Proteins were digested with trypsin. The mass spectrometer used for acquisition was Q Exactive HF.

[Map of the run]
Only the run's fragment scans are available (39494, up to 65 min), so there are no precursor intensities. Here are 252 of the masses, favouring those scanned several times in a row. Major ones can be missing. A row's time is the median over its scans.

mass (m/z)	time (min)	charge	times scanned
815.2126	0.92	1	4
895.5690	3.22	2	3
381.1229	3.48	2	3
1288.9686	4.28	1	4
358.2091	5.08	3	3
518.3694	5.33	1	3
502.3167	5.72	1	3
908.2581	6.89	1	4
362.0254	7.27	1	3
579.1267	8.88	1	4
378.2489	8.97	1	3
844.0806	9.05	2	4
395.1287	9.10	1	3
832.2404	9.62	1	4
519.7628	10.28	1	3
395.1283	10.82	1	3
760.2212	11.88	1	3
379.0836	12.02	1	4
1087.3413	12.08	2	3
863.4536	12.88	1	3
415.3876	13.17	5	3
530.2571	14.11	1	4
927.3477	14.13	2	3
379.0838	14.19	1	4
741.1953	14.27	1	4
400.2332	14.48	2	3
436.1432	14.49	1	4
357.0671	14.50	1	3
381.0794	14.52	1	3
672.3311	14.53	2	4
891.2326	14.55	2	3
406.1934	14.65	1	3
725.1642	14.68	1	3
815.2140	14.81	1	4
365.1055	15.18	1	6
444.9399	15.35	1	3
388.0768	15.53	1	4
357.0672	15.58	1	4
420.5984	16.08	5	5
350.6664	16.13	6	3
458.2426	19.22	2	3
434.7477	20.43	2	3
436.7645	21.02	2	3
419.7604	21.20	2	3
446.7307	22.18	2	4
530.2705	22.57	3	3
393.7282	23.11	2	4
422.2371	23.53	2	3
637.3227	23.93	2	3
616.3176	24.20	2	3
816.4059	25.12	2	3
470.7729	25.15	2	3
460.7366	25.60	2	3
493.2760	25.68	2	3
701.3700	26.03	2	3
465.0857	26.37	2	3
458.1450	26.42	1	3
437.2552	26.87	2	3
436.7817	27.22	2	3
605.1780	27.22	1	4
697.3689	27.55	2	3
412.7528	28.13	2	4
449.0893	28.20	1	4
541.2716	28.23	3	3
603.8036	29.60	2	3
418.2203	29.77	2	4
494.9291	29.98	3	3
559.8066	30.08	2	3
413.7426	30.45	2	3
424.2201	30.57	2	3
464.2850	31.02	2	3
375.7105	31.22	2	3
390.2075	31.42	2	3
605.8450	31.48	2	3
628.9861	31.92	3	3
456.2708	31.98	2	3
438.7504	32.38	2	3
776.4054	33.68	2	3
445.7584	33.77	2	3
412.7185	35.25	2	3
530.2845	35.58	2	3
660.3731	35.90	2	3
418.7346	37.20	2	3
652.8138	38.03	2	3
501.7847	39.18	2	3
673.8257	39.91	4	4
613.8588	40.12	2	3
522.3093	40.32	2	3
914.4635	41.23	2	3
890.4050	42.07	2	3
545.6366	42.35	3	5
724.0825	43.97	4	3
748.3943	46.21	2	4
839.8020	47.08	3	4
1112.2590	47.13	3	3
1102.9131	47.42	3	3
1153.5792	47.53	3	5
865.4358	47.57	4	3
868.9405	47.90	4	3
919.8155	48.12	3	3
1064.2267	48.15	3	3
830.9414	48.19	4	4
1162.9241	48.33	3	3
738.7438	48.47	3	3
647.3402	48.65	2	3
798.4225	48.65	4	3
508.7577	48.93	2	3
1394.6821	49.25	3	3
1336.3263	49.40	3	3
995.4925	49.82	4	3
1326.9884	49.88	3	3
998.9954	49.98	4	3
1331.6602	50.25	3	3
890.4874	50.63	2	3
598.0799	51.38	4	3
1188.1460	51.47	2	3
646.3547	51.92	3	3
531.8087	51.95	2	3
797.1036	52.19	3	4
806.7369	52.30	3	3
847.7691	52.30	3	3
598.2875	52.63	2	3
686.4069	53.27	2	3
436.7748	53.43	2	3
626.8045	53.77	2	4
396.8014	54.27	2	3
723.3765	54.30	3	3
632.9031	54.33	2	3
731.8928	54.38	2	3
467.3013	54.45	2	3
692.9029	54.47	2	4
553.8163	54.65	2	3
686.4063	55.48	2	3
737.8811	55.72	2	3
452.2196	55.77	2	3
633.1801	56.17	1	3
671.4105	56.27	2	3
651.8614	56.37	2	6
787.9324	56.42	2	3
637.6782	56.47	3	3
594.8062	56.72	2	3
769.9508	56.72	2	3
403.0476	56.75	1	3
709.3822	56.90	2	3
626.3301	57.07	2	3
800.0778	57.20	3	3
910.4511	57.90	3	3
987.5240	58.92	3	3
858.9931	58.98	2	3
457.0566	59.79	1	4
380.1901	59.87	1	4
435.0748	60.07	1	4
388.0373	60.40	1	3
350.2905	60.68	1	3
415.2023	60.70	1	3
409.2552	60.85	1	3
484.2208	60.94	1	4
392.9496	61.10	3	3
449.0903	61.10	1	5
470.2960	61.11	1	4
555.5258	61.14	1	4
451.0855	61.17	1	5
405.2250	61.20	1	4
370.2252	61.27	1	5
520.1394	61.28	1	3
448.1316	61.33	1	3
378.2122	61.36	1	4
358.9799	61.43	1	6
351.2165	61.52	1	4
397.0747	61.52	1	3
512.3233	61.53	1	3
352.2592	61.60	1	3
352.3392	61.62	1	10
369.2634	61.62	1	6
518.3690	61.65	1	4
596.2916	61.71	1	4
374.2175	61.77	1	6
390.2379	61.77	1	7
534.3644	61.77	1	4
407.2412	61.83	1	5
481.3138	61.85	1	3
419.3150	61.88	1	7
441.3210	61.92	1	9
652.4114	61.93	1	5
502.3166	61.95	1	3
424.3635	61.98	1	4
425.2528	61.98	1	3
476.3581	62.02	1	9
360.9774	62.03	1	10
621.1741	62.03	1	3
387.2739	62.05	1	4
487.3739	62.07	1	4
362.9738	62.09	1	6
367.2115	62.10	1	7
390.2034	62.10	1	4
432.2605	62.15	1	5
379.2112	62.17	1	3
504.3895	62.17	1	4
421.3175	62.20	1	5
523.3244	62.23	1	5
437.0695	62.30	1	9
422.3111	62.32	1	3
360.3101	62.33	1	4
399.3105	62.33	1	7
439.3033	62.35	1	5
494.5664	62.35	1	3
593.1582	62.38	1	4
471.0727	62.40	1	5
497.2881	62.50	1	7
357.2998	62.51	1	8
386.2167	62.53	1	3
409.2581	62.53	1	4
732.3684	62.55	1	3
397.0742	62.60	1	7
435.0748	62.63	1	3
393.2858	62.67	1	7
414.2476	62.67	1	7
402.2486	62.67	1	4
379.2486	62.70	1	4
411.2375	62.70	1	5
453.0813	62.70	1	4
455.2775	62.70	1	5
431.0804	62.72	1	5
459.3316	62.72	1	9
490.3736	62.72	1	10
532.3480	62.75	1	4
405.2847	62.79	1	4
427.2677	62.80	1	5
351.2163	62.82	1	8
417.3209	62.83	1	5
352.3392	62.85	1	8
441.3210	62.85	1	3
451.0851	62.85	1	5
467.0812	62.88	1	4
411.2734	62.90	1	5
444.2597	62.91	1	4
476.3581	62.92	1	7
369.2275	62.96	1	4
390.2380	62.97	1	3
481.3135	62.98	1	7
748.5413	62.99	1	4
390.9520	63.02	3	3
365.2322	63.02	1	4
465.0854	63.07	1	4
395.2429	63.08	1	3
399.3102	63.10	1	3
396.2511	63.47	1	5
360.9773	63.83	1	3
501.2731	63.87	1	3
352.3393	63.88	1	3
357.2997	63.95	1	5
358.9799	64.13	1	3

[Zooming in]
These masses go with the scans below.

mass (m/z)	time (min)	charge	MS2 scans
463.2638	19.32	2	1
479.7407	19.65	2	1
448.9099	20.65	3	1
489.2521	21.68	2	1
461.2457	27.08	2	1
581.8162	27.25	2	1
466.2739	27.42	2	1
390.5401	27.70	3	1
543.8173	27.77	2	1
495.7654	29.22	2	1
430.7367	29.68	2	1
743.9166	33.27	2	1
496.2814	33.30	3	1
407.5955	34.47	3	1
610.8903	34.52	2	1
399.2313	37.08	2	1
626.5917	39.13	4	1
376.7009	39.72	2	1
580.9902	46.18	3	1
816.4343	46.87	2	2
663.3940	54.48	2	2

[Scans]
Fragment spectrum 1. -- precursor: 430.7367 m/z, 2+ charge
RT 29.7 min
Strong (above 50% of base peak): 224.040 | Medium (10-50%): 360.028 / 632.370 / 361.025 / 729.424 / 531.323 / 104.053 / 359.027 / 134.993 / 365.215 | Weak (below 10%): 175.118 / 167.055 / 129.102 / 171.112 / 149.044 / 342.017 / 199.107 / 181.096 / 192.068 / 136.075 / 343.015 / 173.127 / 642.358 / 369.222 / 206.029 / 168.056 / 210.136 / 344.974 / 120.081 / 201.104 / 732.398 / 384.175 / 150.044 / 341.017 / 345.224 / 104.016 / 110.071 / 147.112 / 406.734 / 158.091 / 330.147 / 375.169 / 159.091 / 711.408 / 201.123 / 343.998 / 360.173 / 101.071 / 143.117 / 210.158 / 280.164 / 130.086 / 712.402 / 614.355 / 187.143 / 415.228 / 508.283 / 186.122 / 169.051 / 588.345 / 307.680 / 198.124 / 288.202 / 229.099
Best hit: MPTVSGLR
Confidence in the match: very high
Ion assignments:
ion	m/z
imm(M)	104.053
y1-NH3	158.091
y1	175.118
a2	201.104
b2	229.099
y2	288.202
y6-H2O 2+	307.680
b3	330.147
y3	345.224
y7 2+	365.215
y4-NH3	415.228
y5	531.323
y6-H2O	614.355
y6	632.370
y7-H2O	711.408
y7-NH3	712.402
y7	729.424

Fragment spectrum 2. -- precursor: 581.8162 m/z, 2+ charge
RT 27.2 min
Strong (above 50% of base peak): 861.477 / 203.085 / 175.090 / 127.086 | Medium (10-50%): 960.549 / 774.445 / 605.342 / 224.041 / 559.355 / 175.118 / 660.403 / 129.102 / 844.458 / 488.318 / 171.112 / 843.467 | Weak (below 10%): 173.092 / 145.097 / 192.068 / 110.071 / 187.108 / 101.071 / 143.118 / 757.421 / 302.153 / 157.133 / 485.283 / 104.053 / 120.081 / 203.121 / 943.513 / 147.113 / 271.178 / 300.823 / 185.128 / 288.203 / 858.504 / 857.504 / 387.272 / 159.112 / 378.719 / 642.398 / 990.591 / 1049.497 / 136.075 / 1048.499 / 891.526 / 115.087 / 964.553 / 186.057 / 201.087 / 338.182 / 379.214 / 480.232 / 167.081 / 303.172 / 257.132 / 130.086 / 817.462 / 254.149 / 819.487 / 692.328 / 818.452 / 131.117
Best hit: AMVSNTATVIR
Confidence in the match: moderate
Alternatives: AMVSNTATVLR - very low
Leucine and isoleucine cannot be told apart here.
Ion assignments (top candidate):
ion	m/z
imm(M)	104.053
internal TA-CO	145.097
internal VS-CO	159.112
internal TA	173.092
a2	175.090
y1	175.118
internal VS	187.108
b2	203.085
y2-NH3	271.178
y2	288.203
b3	302.153
y7-H2O 2+	378.719
y7-NH3 2+	379.214
y3	387.272
y4	488.318
y5	559.355
y6-H2O	642.398
y6	660.403
y7-NH3	757.421
y7	774.445
y8-H2O	843.467
y8-NH3	844.458
y8	861.477
y9-NH3	943.513
y9	960.549

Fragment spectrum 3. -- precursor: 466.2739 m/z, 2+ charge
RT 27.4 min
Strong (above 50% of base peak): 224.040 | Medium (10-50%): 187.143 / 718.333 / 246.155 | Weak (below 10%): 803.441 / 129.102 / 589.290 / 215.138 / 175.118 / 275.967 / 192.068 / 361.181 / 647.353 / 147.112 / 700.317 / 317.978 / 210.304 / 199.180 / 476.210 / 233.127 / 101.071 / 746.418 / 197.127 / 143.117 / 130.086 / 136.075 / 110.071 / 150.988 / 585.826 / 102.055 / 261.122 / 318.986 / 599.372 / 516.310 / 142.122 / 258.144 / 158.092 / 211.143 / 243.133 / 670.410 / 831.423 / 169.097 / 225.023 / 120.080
Best hit: KGVMELVR
Confidence in the match: high
Ion assignments:
ion	m/z
imm(E)	102.055
y1-NH3	158.092
b2-NH3	169.097
y1	175.118
y4	516.310
y5	647.353
y6	746.418
y7	803.441
Likely co-fragmented peptide: TLELDDAR, 2+, precursor 466.74. Ions: b2 215.138, y2 246.155, y3 361.181, y4 476.210, y5 589.290, y6 718.333, y7 831.423

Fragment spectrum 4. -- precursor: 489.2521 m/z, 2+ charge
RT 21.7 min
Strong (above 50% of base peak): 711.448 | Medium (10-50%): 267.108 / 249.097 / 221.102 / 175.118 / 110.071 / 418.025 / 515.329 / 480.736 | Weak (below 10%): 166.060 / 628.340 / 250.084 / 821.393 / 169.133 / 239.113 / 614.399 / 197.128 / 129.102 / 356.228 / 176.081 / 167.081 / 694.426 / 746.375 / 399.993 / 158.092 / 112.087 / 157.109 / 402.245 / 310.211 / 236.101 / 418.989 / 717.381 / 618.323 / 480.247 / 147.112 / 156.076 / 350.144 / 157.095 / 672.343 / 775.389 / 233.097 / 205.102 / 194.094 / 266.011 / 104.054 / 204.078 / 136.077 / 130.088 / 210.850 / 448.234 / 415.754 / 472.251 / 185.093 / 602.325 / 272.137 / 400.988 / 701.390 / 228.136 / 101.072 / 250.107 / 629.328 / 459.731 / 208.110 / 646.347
Best hit: RPFEAAMR
Confidence in the match: high
Ion assignments:
ion	m/z
imm(M)	104.054
imm(R-NH3)	112.087
y1-H2O	157.109
y1-NH3	158.092
y1	175.118
y4	448.234
precursor-H2O 2+	480.247
precursor-NH3 2+	480.736
b6	672.343
y7	821.393

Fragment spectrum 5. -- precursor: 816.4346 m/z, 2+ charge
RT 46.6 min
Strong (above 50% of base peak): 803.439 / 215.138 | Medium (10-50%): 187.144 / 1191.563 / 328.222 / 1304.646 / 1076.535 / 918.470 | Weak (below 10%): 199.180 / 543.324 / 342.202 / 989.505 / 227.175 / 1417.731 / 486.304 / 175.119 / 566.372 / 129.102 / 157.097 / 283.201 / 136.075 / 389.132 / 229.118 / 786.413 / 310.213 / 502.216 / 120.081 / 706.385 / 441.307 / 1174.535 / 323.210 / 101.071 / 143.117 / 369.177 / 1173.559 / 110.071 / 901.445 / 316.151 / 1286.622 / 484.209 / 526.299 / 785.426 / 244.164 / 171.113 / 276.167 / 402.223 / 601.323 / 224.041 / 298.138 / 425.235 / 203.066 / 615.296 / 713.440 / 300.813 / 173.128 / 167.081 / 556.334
Best hit: TLILDSADPYGPLTR
Confidence in the match: very high
Ion assignments:
ion	m/z
imm(Y)	136.075
y1	175.119
a2	187.144
internal LI-CO	199.180
internal DS	203.066
b2	215.138
internal LI	227.175
internal LD	229.118
y2	276.167
internal LDS-H2O	298.138
b3-H2O	310.213
internal LDS	316.151
b3	328.222
internal ILD	342.202
internal DSAD	389.132
y7 2+	402.223
b4	441.307
y4	486.304
y5-NH3	526.299
y5	543.324
b5	556.334
y6	706.385
y7-H2O	785.426
y7-NH3	786.413
y7	803.439
y8-NH3	901.445
y8	918.470
y9	989.505
y10	1076.535
y11-H2O	1173.559
y11-NH3	1174.535
y11	1191.563
y12	1304.646
y13	1417.731

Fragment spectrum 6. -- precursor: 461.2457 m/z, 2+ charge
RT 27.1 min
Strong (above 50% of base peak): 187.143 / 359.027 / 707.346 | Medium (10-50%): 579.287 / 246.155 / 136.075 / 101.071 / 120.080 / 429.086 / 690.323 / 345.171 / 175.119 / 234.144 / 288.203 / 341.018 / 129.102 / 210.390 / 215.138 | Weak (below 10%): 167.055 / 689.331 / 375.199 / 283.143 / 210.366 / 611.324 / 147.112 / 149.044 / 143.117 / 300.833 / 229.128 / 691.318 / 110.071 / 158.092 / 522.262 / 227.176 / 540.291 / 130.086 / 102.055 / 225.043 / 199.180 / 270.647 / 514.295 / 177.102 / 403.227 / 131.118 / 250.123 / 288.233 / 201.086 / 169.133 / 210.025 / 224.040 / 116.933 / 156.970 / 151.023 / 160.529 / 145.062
Best hit: TLQGFEAR
Confidence in the match: high
Ion assignments:
ion	m/z
imm(Q)	101.071
imm(E)	102.055
imm(F)	120.080
y1-NH3	158.092
y1	175.119
a2	187.143
internal EA	201.086
b2	215.138
y2-NH3	229.128
y2	246.155
y6-H2O 2+	345.171
y3	375.199
y4	522.262
y5	579.287
y6-H2O	689.331
y6-NH3	690.323
y6	707.346

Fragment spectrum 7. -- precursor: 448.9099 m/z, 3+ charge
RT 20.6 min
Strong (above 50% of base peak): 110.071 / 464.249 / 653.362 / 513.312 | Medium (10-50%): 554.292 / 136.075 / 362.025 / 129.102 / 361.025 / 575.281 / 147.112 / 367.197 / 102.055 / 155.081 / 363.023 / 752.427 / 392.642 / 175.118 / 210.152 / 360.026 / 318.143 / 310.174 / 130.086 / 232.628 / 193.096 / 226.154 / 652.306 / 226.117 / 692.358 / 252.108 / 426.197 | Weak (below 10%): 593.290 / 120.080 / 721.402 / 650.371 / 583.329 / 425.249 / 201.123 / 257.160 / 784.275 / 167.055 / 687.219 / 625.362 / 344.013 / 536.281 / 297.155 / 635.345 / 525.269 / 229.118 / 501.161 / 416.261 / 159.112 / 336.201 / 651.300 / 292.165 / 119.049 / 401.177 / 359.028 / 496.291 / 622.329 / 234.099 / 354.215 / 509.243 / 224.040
Best hit: KPQAEVVEPGYK
Confidence in the match: very high
Ion assignments:
ion	m/z
imm(E)	102.055
y1-H2O	129.102
y1-NH3	130.086
imm(Y)	136.075
y1	147.112
internal PG	155.081
internal EV-CO	201.123
internal PQ	226.117
b2	226.154
internal EV	229.118
y4 2+	232.628
y2-H2O	292.165
internal PQA	297.155
y2	310.174
internal PGY	318.143
b3-H2O	336.201
b3	354.215
y3	367.197
b4	425.249
internal PQAE	426.197
y4	464.249
internal PQAEV	525.269
b5-H2O	536.281
b5	554.292
y5-H2O	575.281
y5	593.290
a6	625.362
b6-H2O	635.345
b6	653.362
y6	692.358
b7	752.427
Likely co-fragmented peptide: GGHASVLAHPQLR, 3+, precursor 448.25. Ions: y1 175.118, b3 252.108, y3 416.261, b6 509.243, y4 513.312, b7 622.329, y5 650.371

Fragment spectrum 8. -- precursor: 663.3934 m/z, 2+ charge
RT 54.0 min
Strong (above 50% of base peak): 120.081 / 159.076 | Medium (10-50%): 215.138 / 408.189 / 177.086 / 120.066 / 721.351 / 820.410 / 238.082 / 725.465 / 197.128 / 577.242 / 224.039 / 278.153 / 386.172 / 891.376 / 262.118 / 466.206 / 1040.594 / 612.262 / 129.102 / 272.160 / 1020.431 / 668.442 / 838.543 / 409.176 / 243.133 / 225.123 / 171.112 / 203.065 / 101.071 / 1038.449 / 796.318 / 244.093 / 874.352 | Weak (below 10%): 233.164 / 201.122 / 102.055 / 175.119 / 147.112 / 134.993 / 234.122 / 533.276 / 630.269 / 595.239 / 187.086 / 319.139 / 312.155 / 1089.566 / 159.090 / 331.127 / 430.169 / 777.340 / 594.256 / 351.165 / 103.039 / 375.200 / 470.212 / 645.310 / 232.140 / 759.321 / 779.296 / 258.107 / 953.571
Best hit: ATISDLGPLLLGR
Confidence in the match: high
Ion assignments:
ion	m/z
y1	175.119
y2	232.140
y6	668.442
y7	725.465
y8	838.543
y9	953.571
y10	1040.594

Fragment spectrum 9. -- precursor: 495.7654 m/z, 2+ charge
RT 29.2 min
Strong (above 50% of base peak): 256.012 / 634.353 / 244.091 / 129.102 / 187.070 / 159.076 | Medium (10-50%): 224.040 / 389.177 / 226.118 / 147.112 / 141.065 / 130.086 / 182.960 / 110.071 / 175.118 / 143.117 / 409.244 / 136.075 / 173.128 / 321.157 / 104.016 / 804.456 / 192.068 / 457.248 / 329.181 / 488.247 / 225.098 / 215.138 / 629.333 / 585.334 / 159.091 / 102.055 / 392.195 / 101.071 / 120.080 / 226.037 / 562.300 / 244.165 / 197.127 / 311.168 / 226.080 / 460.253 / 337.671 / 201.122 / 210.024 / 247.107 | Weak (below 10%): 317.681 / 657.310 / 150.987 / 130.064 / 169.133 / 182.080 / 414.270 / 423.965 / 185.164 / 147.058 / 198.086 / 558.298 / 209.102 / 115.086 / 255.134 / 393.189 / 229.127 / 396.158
Best hit: GEGLPQYVK
Confidence in the match: very high
Ion assignments:
ion	m/z
imm(Q)	101.071
imm(E)	102.055
y1-H2O	129.102
y1-NH3	130.086
imm(Y)	136.075
y1	147.112
a2	159.076
b2	187.070
b3-H2O	226.080
b3	244.091
y5 2+	317.681
internal PQY	389.177
y3	409.244
internal PQYV	488.247
y5	634.353
y7	804.456

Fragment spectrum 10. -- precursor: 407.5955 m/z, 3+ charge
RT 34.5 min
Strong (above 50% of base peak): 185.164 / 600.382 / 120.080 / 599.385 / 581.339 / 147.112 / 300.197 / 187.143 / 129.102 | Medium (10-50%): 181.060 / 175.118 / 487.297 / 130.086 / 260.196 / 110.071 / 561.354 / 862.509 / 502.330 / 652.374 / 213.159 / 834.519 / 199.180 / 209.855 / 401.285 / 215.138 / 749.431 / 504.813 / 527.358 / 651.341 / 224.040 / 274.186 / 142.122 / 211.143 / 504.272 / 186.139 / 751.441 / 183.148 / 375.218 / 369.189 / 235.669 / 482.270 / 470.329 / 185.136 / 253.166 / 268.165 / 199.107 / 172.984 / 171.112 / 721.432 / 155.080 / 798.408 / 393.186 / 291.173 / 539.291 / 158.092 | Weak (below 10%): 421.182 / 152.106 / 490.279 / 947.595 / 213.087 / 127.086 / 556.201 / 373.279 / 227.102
Best hit: VIRPDIGPIIK
Confidence in the match: very high
Ion assignments:
ion	m/z
y1-H2O	129.102
y1-NH3	130.086
y1	147.112
b3 2+	185.136
a2	185.164
y3 2+	187.143
b2	213.159
y4 2+	235.669
y2	260.196
internal IGP	268.165
b5 2+	291.173
internal RPD	369.189
y3	373.279
y4	470.329
internal IRPD	482.270
y9 2+	504.813
y5	527.358
y10 2+	561.354
b5	581.339
b7	751.441

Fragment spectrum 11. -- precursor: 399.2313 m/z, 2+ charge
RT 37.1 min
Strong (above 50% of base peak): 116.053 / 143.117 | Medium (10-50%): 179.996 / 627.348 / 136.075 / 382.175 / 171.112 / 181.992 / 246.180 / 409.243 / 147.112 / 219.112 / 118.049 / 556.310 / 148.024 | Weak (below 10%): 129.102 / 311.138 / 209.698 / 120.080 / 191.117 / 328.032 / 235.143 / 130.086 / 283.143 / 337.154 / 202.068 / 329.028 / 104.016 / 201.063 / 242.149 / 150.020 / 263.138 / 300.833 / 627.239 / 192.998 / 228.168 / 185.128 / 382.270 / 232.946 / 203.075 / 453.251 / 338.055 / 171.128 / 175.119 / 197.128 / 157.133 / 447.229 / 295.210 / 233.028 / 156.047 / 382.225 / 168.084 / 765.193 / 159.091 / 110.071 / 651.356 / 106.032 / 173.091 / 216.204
Best hit: GLAFYVK
Confidence in the match: very high
Ion assignments:
ion	m/z
imm(F)	120.080
y1-H2O	129.102
y1-NH3	130.086
imm(Y)	136.075
a2	143.117
y1	147.112
internal LA-CO	157.133
b2	171.112
internal LA	185.128
internal AF-CO	191.117
internal AF	219.112
y2-H2O	228.168
internal YV-CO	235.143
b3	242.149
y2	246.180
internal YV	263.138
internal FY-CO	283.143
internal FY	311.138
internal AFY	382.175
y3	409.243
y4	556.310
y5	627.348

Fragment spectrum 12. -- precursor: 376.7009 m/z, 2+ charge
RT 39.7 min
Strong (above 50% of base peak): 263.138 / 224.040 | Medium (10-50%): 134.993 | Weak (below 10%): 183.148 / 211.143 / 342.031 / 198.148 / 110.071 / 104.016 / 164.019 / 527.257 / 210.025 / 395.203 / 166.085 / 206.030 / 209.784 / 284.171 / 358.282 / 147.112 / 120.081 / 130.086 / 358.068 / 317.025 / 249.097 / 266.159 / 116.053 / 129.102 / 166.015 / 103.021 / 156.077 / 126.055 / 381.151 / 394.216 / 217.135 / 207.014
Best hit: not identified

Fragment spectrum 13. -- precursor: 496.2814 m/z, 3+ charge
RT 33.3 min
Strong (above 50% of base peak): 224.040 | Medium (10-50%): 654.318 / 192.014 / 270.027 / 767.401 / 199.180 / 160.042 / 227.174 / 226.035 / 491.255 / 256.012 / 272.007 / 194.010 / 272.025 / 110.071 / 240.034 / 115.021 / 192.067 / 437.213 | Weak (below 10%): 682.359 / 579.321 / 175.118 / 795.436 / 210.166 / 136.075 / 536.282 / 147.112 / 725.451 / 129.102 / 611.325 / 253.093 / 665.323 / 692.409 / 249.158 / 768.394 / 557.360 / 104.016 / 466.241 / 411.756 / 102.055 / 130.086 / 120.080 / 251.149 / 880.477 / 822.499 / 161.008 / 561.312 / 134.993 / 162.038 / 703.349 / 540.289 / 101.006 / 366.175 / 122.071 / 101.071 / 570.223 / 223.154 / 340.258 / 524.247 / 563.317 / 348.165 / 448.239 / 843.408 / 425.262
Best hit: HDLAVEPPAPTVLK
Confidence in the match: high
Ion assignments:
ion	m/z
imm(E)	102.055
imm(H)	110.071
y1-H2O	129.102
y1-NH3	130.086
y1	147.112
b2	253.093
b3-H2O	348.165
b3	366.175
y8 2+	411.756
b4	437.213
b5	536.282
y5	557.360
b6	665.323
y7	725.451
y8	822.499

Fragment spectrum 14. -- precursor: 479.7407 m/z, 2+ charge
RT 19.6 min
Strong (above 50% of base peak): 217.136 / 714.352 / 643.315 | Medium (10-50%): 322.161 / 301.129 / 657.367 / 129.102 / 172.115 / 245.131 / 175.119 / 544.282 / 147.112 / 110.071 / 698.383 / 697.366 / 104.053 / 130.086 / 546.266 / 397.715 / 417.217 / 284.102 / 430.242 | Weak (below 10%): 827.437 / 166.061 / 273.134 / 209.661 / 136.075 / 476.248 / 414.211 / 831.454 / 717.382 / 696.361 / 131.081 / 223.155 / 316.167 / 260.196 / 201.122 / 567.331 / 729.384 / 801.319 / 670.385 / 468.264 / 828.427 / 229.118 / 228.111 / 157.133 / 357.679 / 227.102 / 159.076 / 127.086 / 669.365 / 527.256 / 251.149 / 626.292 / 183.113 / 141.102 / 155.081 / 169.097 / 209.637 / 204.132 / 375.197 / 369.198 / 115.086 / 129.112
Best hit: MIAPENQR
Confidence in the match: very high
Ion assignments:
ion	m/z
imm(M)	104.053
imm(R)	129.112
internal AP-CO	141.102
internal AP	169.097
y1	175.119
a2	217.136
internal PE	227.102
b2	245.131
b3	316.167
y5 2+	322.161
y6 2+	357.679
y3	417.217
y4	546.266
y5-NH3	626.292
y5	643.315
y6	714.352
y7	827.437

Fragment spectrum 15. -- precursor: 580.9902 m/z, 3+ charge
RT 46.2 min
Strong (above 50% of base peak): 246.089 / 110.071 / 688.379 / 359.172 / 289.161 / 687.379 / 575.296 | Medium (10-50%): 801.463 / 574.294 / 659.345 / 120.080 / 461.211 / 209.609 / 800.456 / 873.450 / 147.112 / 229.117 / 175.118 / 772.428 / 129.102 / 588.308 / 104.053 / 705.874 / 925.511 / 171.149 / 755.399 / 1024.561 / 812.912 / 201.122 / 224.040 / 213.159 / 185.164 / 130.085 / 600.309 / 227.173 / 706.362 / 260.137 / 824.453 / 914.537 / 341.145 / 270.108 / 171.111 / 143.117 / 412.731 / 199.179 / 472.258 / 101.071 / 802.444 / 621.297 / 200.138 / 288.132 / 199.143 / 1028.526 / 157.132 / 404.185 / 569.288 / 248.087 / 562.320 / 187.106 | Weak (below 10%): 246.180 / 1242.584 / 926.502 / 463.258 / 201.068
Best hit: QGTAFLVVTHDLQLAK
Confidence in the match: high
Ion assignments:
ion	m/z
a1	101.071
imm(H)	110.071
imm(F)	120.080
y1-H2O	129.102
y1-NH3	130.085
y1	147.112
y2-H2O	200.138
y2-NH3	201.122
b3-NH3	270.108
b4-NH3	341.145
y7 2+	412.731
y8 2+	463.258
y10 2+	562.320
b6-H2O	600.309
b13 2+	705.874
y7	824.453
y8	925.511
y9	1024.561

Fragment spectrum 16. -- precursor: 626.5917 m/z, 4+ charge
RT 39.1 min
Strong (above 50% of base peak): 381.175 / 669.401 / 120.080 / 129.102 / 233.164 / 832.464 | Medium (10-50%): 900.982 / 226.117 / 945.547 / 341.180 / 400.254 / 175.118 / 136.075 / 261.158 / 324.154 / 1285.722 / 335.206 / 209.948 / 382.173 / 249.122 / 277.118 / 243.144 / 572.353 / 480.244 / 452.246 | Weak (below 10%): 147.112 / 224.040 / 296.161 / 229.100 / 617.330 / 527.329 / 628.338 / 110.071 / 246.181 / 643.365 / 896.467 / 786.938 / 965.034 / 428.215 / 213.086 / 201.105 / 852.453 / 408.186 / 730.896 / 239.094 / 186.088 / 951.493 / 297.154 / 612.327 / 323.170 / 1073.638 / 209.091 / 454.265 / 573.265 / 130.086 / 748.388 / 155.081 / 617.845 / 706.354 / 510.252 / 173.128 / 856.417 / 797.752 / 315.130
Best hit: IFEANKPMLSSPDKIYPGQVLR
Confidence in the match: very high
Ion assignments:
ion	m/z
imm(F)	120.080
imm(Y)	136.075
internal PG	155.081
y1	175.118
internal AN	186.088
internal PM-CO	201.105
internal PD	213.086
internal PM	229.100
a2	233.164
internal NK	243.144
internal FE-CO	249.122
b2	261.158
internal FE	277.118
internal EAN	315.130
y6 2+	335.206
internal PDK	341.180
internal SPDK	428.215
internal PDKI	454.265
y5	572.353
internal PDKIY	617.330
y11 2+	643.365
y6	669.401
b19 3+	706.354
y20 3+	748.388
y14 2+	786.938
y7	832.464
y15 2+	852.453
y16 2+	900.982
y8	945.547
y17 2+	965.034
y9	1073.638
y11	1285.722

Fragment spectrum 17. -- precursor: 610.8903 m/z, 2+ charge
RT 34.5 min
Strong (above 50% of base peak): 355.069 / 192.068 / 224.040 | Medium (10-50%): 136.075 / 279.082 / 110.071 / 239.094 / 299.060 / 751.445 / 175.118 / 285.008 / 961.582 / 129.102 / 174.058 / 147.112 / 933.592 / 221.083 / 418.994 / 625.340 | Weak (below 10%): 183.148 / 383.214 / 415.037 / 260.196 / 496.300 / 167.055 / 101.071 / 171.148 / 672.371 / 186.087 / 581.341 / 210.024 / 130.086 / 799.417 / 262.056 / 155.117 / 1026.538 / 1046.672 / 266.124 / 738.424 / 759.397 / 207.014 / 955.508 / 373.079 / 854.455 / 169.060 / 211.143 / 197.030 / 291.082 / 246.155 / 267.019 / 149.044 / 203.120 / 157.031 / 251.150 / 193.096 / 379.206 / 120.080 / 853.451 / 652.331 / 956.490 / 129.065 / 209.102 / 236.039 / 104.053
The same neutral mass as scan 10, at another charge and at about the same time. Shared peaks include that scan's b5, b7, y1 and y2.
Best hit: VIRPDIGPIIK
Confidence in the match: high
Ion assignments:
ion	m/z
y1-H2O	129.102
y1-NH3	130.086
y1	147.112
y2	260.196
y9-NH3 2+	496.300
b5	581.341
b7	751.445
a9	933.592
b9	961.582

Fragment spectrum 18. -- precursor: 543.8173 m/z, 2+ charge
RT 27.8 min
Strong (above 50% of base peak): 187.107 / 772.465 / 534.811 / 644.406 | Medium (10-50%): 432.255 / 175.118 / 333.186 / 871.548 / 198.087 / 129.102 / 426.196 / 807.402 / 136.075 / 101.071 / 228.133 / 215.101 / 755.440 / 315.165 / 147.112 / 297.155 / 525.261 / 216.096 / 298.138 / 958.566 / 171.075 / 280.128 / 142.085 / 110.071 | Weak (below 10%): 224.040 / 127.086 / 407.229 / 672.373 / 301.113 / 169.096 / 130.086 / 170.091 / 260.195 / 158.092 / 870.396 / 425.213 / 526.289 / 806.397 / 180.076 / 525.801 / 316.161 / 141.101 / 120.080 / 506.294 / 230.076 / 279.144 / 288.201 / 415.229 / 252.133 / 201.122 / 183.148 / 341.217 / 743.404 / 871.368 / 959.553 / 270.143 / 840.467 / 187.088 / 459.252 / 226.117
Best hit: QSVQVIVGTR
Confidence in the match: very high
Ion assignments:
ion	m/z
a1	101.071
y1-NH3	158.092
internal SV-H2O	169.096
y1	175.118
internal SV	187.107
b2-H2O	198.087
b2	216.096
internal VQ	228.133
b3-H2O	297.155
b3-NH3	298.138
b3	315.165
y3-NH3	316.161
y3	333.186
internal QVI	341.217
y4-NH3	415.229
b4-H2O	425.213
b4-NH3	426.196
y4	432.255
b5-NH3	525.261
precursor-H2O 2+	534.811
y6	644.406
y7-NH3	755.440
y7	772.465
y9	958.566

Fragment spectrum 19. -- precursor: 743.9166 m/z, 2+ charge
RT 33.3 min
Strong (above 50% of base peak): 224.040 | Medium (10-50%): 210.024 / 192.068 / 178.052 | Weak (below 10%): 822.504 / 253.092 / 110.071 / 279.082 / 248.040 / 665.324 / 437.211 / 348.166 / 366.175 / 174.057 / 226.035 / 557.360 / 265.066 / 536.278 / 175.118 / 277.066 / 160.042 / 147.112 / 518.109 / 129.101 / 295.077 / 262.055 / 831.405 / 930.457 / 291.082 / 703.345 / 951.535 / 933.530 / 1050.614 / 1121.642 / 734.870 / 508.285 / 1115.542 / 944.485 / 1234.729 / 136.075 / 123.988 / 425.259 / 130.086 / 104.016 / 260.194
The same neutral mass as scan 13, at another charge and at about the same time. The peaks in common include that scan's b2, b3, b4, b5, b6, y1, y5 and y8.
Best hit: HDLAVEPPAPTVLK
Confidence in the match: very high
Ion assignments:
ion	m/z
imm(H)	110.071
y1-H2O	129.101
y1-NH3	130.086
y1	147.112
b2	253.092
y2	260.194
b3-H2O	348.166
b3	366.175
b4	437.211
a5	508.285
b5	536.278
y5	557.360
b6	665.324
y8	822.504
b9	930.457
y9-H2O	933.530
y9	951.535
y10	1050.614
y11	1121.642
y12	1234.729

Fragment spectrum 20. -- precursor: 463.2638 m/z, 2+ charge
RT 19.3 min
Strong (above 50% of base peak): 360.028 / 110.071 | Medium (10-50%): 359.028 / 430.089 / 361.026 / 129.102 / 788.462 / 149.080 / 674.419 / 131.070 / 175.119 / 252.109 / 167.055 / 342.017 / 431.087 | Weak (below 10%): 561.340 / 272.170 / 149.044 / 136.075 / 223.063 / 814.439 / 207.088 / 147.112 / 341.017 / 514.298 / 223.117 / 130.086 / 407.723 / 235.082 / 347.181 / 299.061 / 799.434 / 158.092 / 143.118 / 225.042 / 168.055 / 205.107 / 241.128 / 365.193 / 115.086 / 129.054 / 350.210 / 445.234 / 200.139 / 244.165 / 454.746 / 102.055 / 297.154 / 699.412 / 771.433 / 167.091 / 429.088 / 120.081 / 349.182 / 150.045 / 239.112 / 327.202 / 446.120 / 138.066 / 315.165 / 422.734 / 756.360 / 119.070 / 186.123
Best hit: HNIVLSSR
Confidence in the match: very high
Ion assignments:
ion	m/z
imm(H)	110.071
y1-NH3	158.092
y1	175.119
b2-NH3	235.082
b2	252.109
internal NIV	327.202
b3-H2O	347.181
y3	349.182
b3	365.193
precursor-NH3 2+	454.746
y5	561.340
y6	674.419
y7-NH3	771.433
y7	788.462

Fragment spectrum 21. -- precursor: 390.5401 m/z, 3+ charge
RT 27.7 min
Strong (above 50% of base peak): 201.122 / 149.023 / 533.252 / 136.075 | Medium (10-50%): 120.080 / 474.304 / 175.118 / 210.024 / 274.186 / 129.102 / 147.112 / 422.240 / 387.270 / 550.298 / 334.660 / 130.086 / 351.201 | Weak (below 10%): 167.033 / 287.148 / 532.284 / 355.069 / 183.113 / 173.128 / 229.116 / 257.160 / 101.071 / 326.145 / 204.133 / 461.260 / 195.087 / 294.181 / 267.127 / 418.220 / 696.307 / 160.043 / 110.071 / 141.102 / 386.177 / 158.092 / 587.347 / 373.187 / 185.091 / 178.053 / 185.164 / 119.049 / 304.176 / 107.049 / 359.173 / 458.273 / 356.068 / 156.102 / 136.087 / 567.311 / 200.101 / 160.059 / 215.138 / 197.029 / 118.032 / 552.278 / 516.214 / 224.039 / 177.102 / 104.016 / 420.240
Best hit: FRNDYSLVR
Confidence in the match: very high
Ion assignments:
ion	m/z
imm(F)	120.080
imm(Y)	136.075
y1-NH3	158.092
y1	175.118
y2-NH3	257.160
b4 2+	267.127
y2	274.186
b2-NH3	287.148
b2	304.176
internal RND	386.177
y3	387.270
b3	418.220
y4	474.304
b4-NH3	516.214
b4	533.252
b5	696.307

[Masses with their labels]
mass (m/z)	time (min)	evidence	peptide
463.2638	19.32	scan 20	HNIVLSSR
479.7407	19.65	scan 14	MIAPENQR
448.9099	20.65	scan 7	KPQAEVVEPGYK
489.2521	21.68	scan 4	RPFEAAMR
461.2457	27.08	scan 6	TLQGFEAR
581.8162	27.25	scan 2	AMVSNTATVIR (I or L uncertain)
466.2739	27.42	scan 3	KGVMELVR
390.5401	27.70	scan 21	FRNDYSLVR
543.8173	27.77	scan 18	QSVQVIVGTR
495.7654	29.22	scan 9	GEGLPQYVK
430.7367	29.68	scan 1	MPTVSGLR
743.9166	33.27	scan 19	HDLAVEPPAPTVLK
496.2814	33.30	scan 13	HDLAVEPPAPTVLK
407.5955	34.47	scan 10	VIRPDIGPIIK
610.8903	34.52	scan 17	VIRPDIGPIIK
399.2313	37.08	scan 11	GLAFYVK
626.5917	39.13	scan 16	IFEANKPMLSSPDKIYPGQVLR
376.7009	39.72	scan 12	no label
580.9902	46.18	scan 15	QGTAFLVVTHDLQLAK
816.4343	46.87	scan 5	TLILDSADPYGPLTR
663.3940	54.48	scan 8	ATISDLGPLLLGR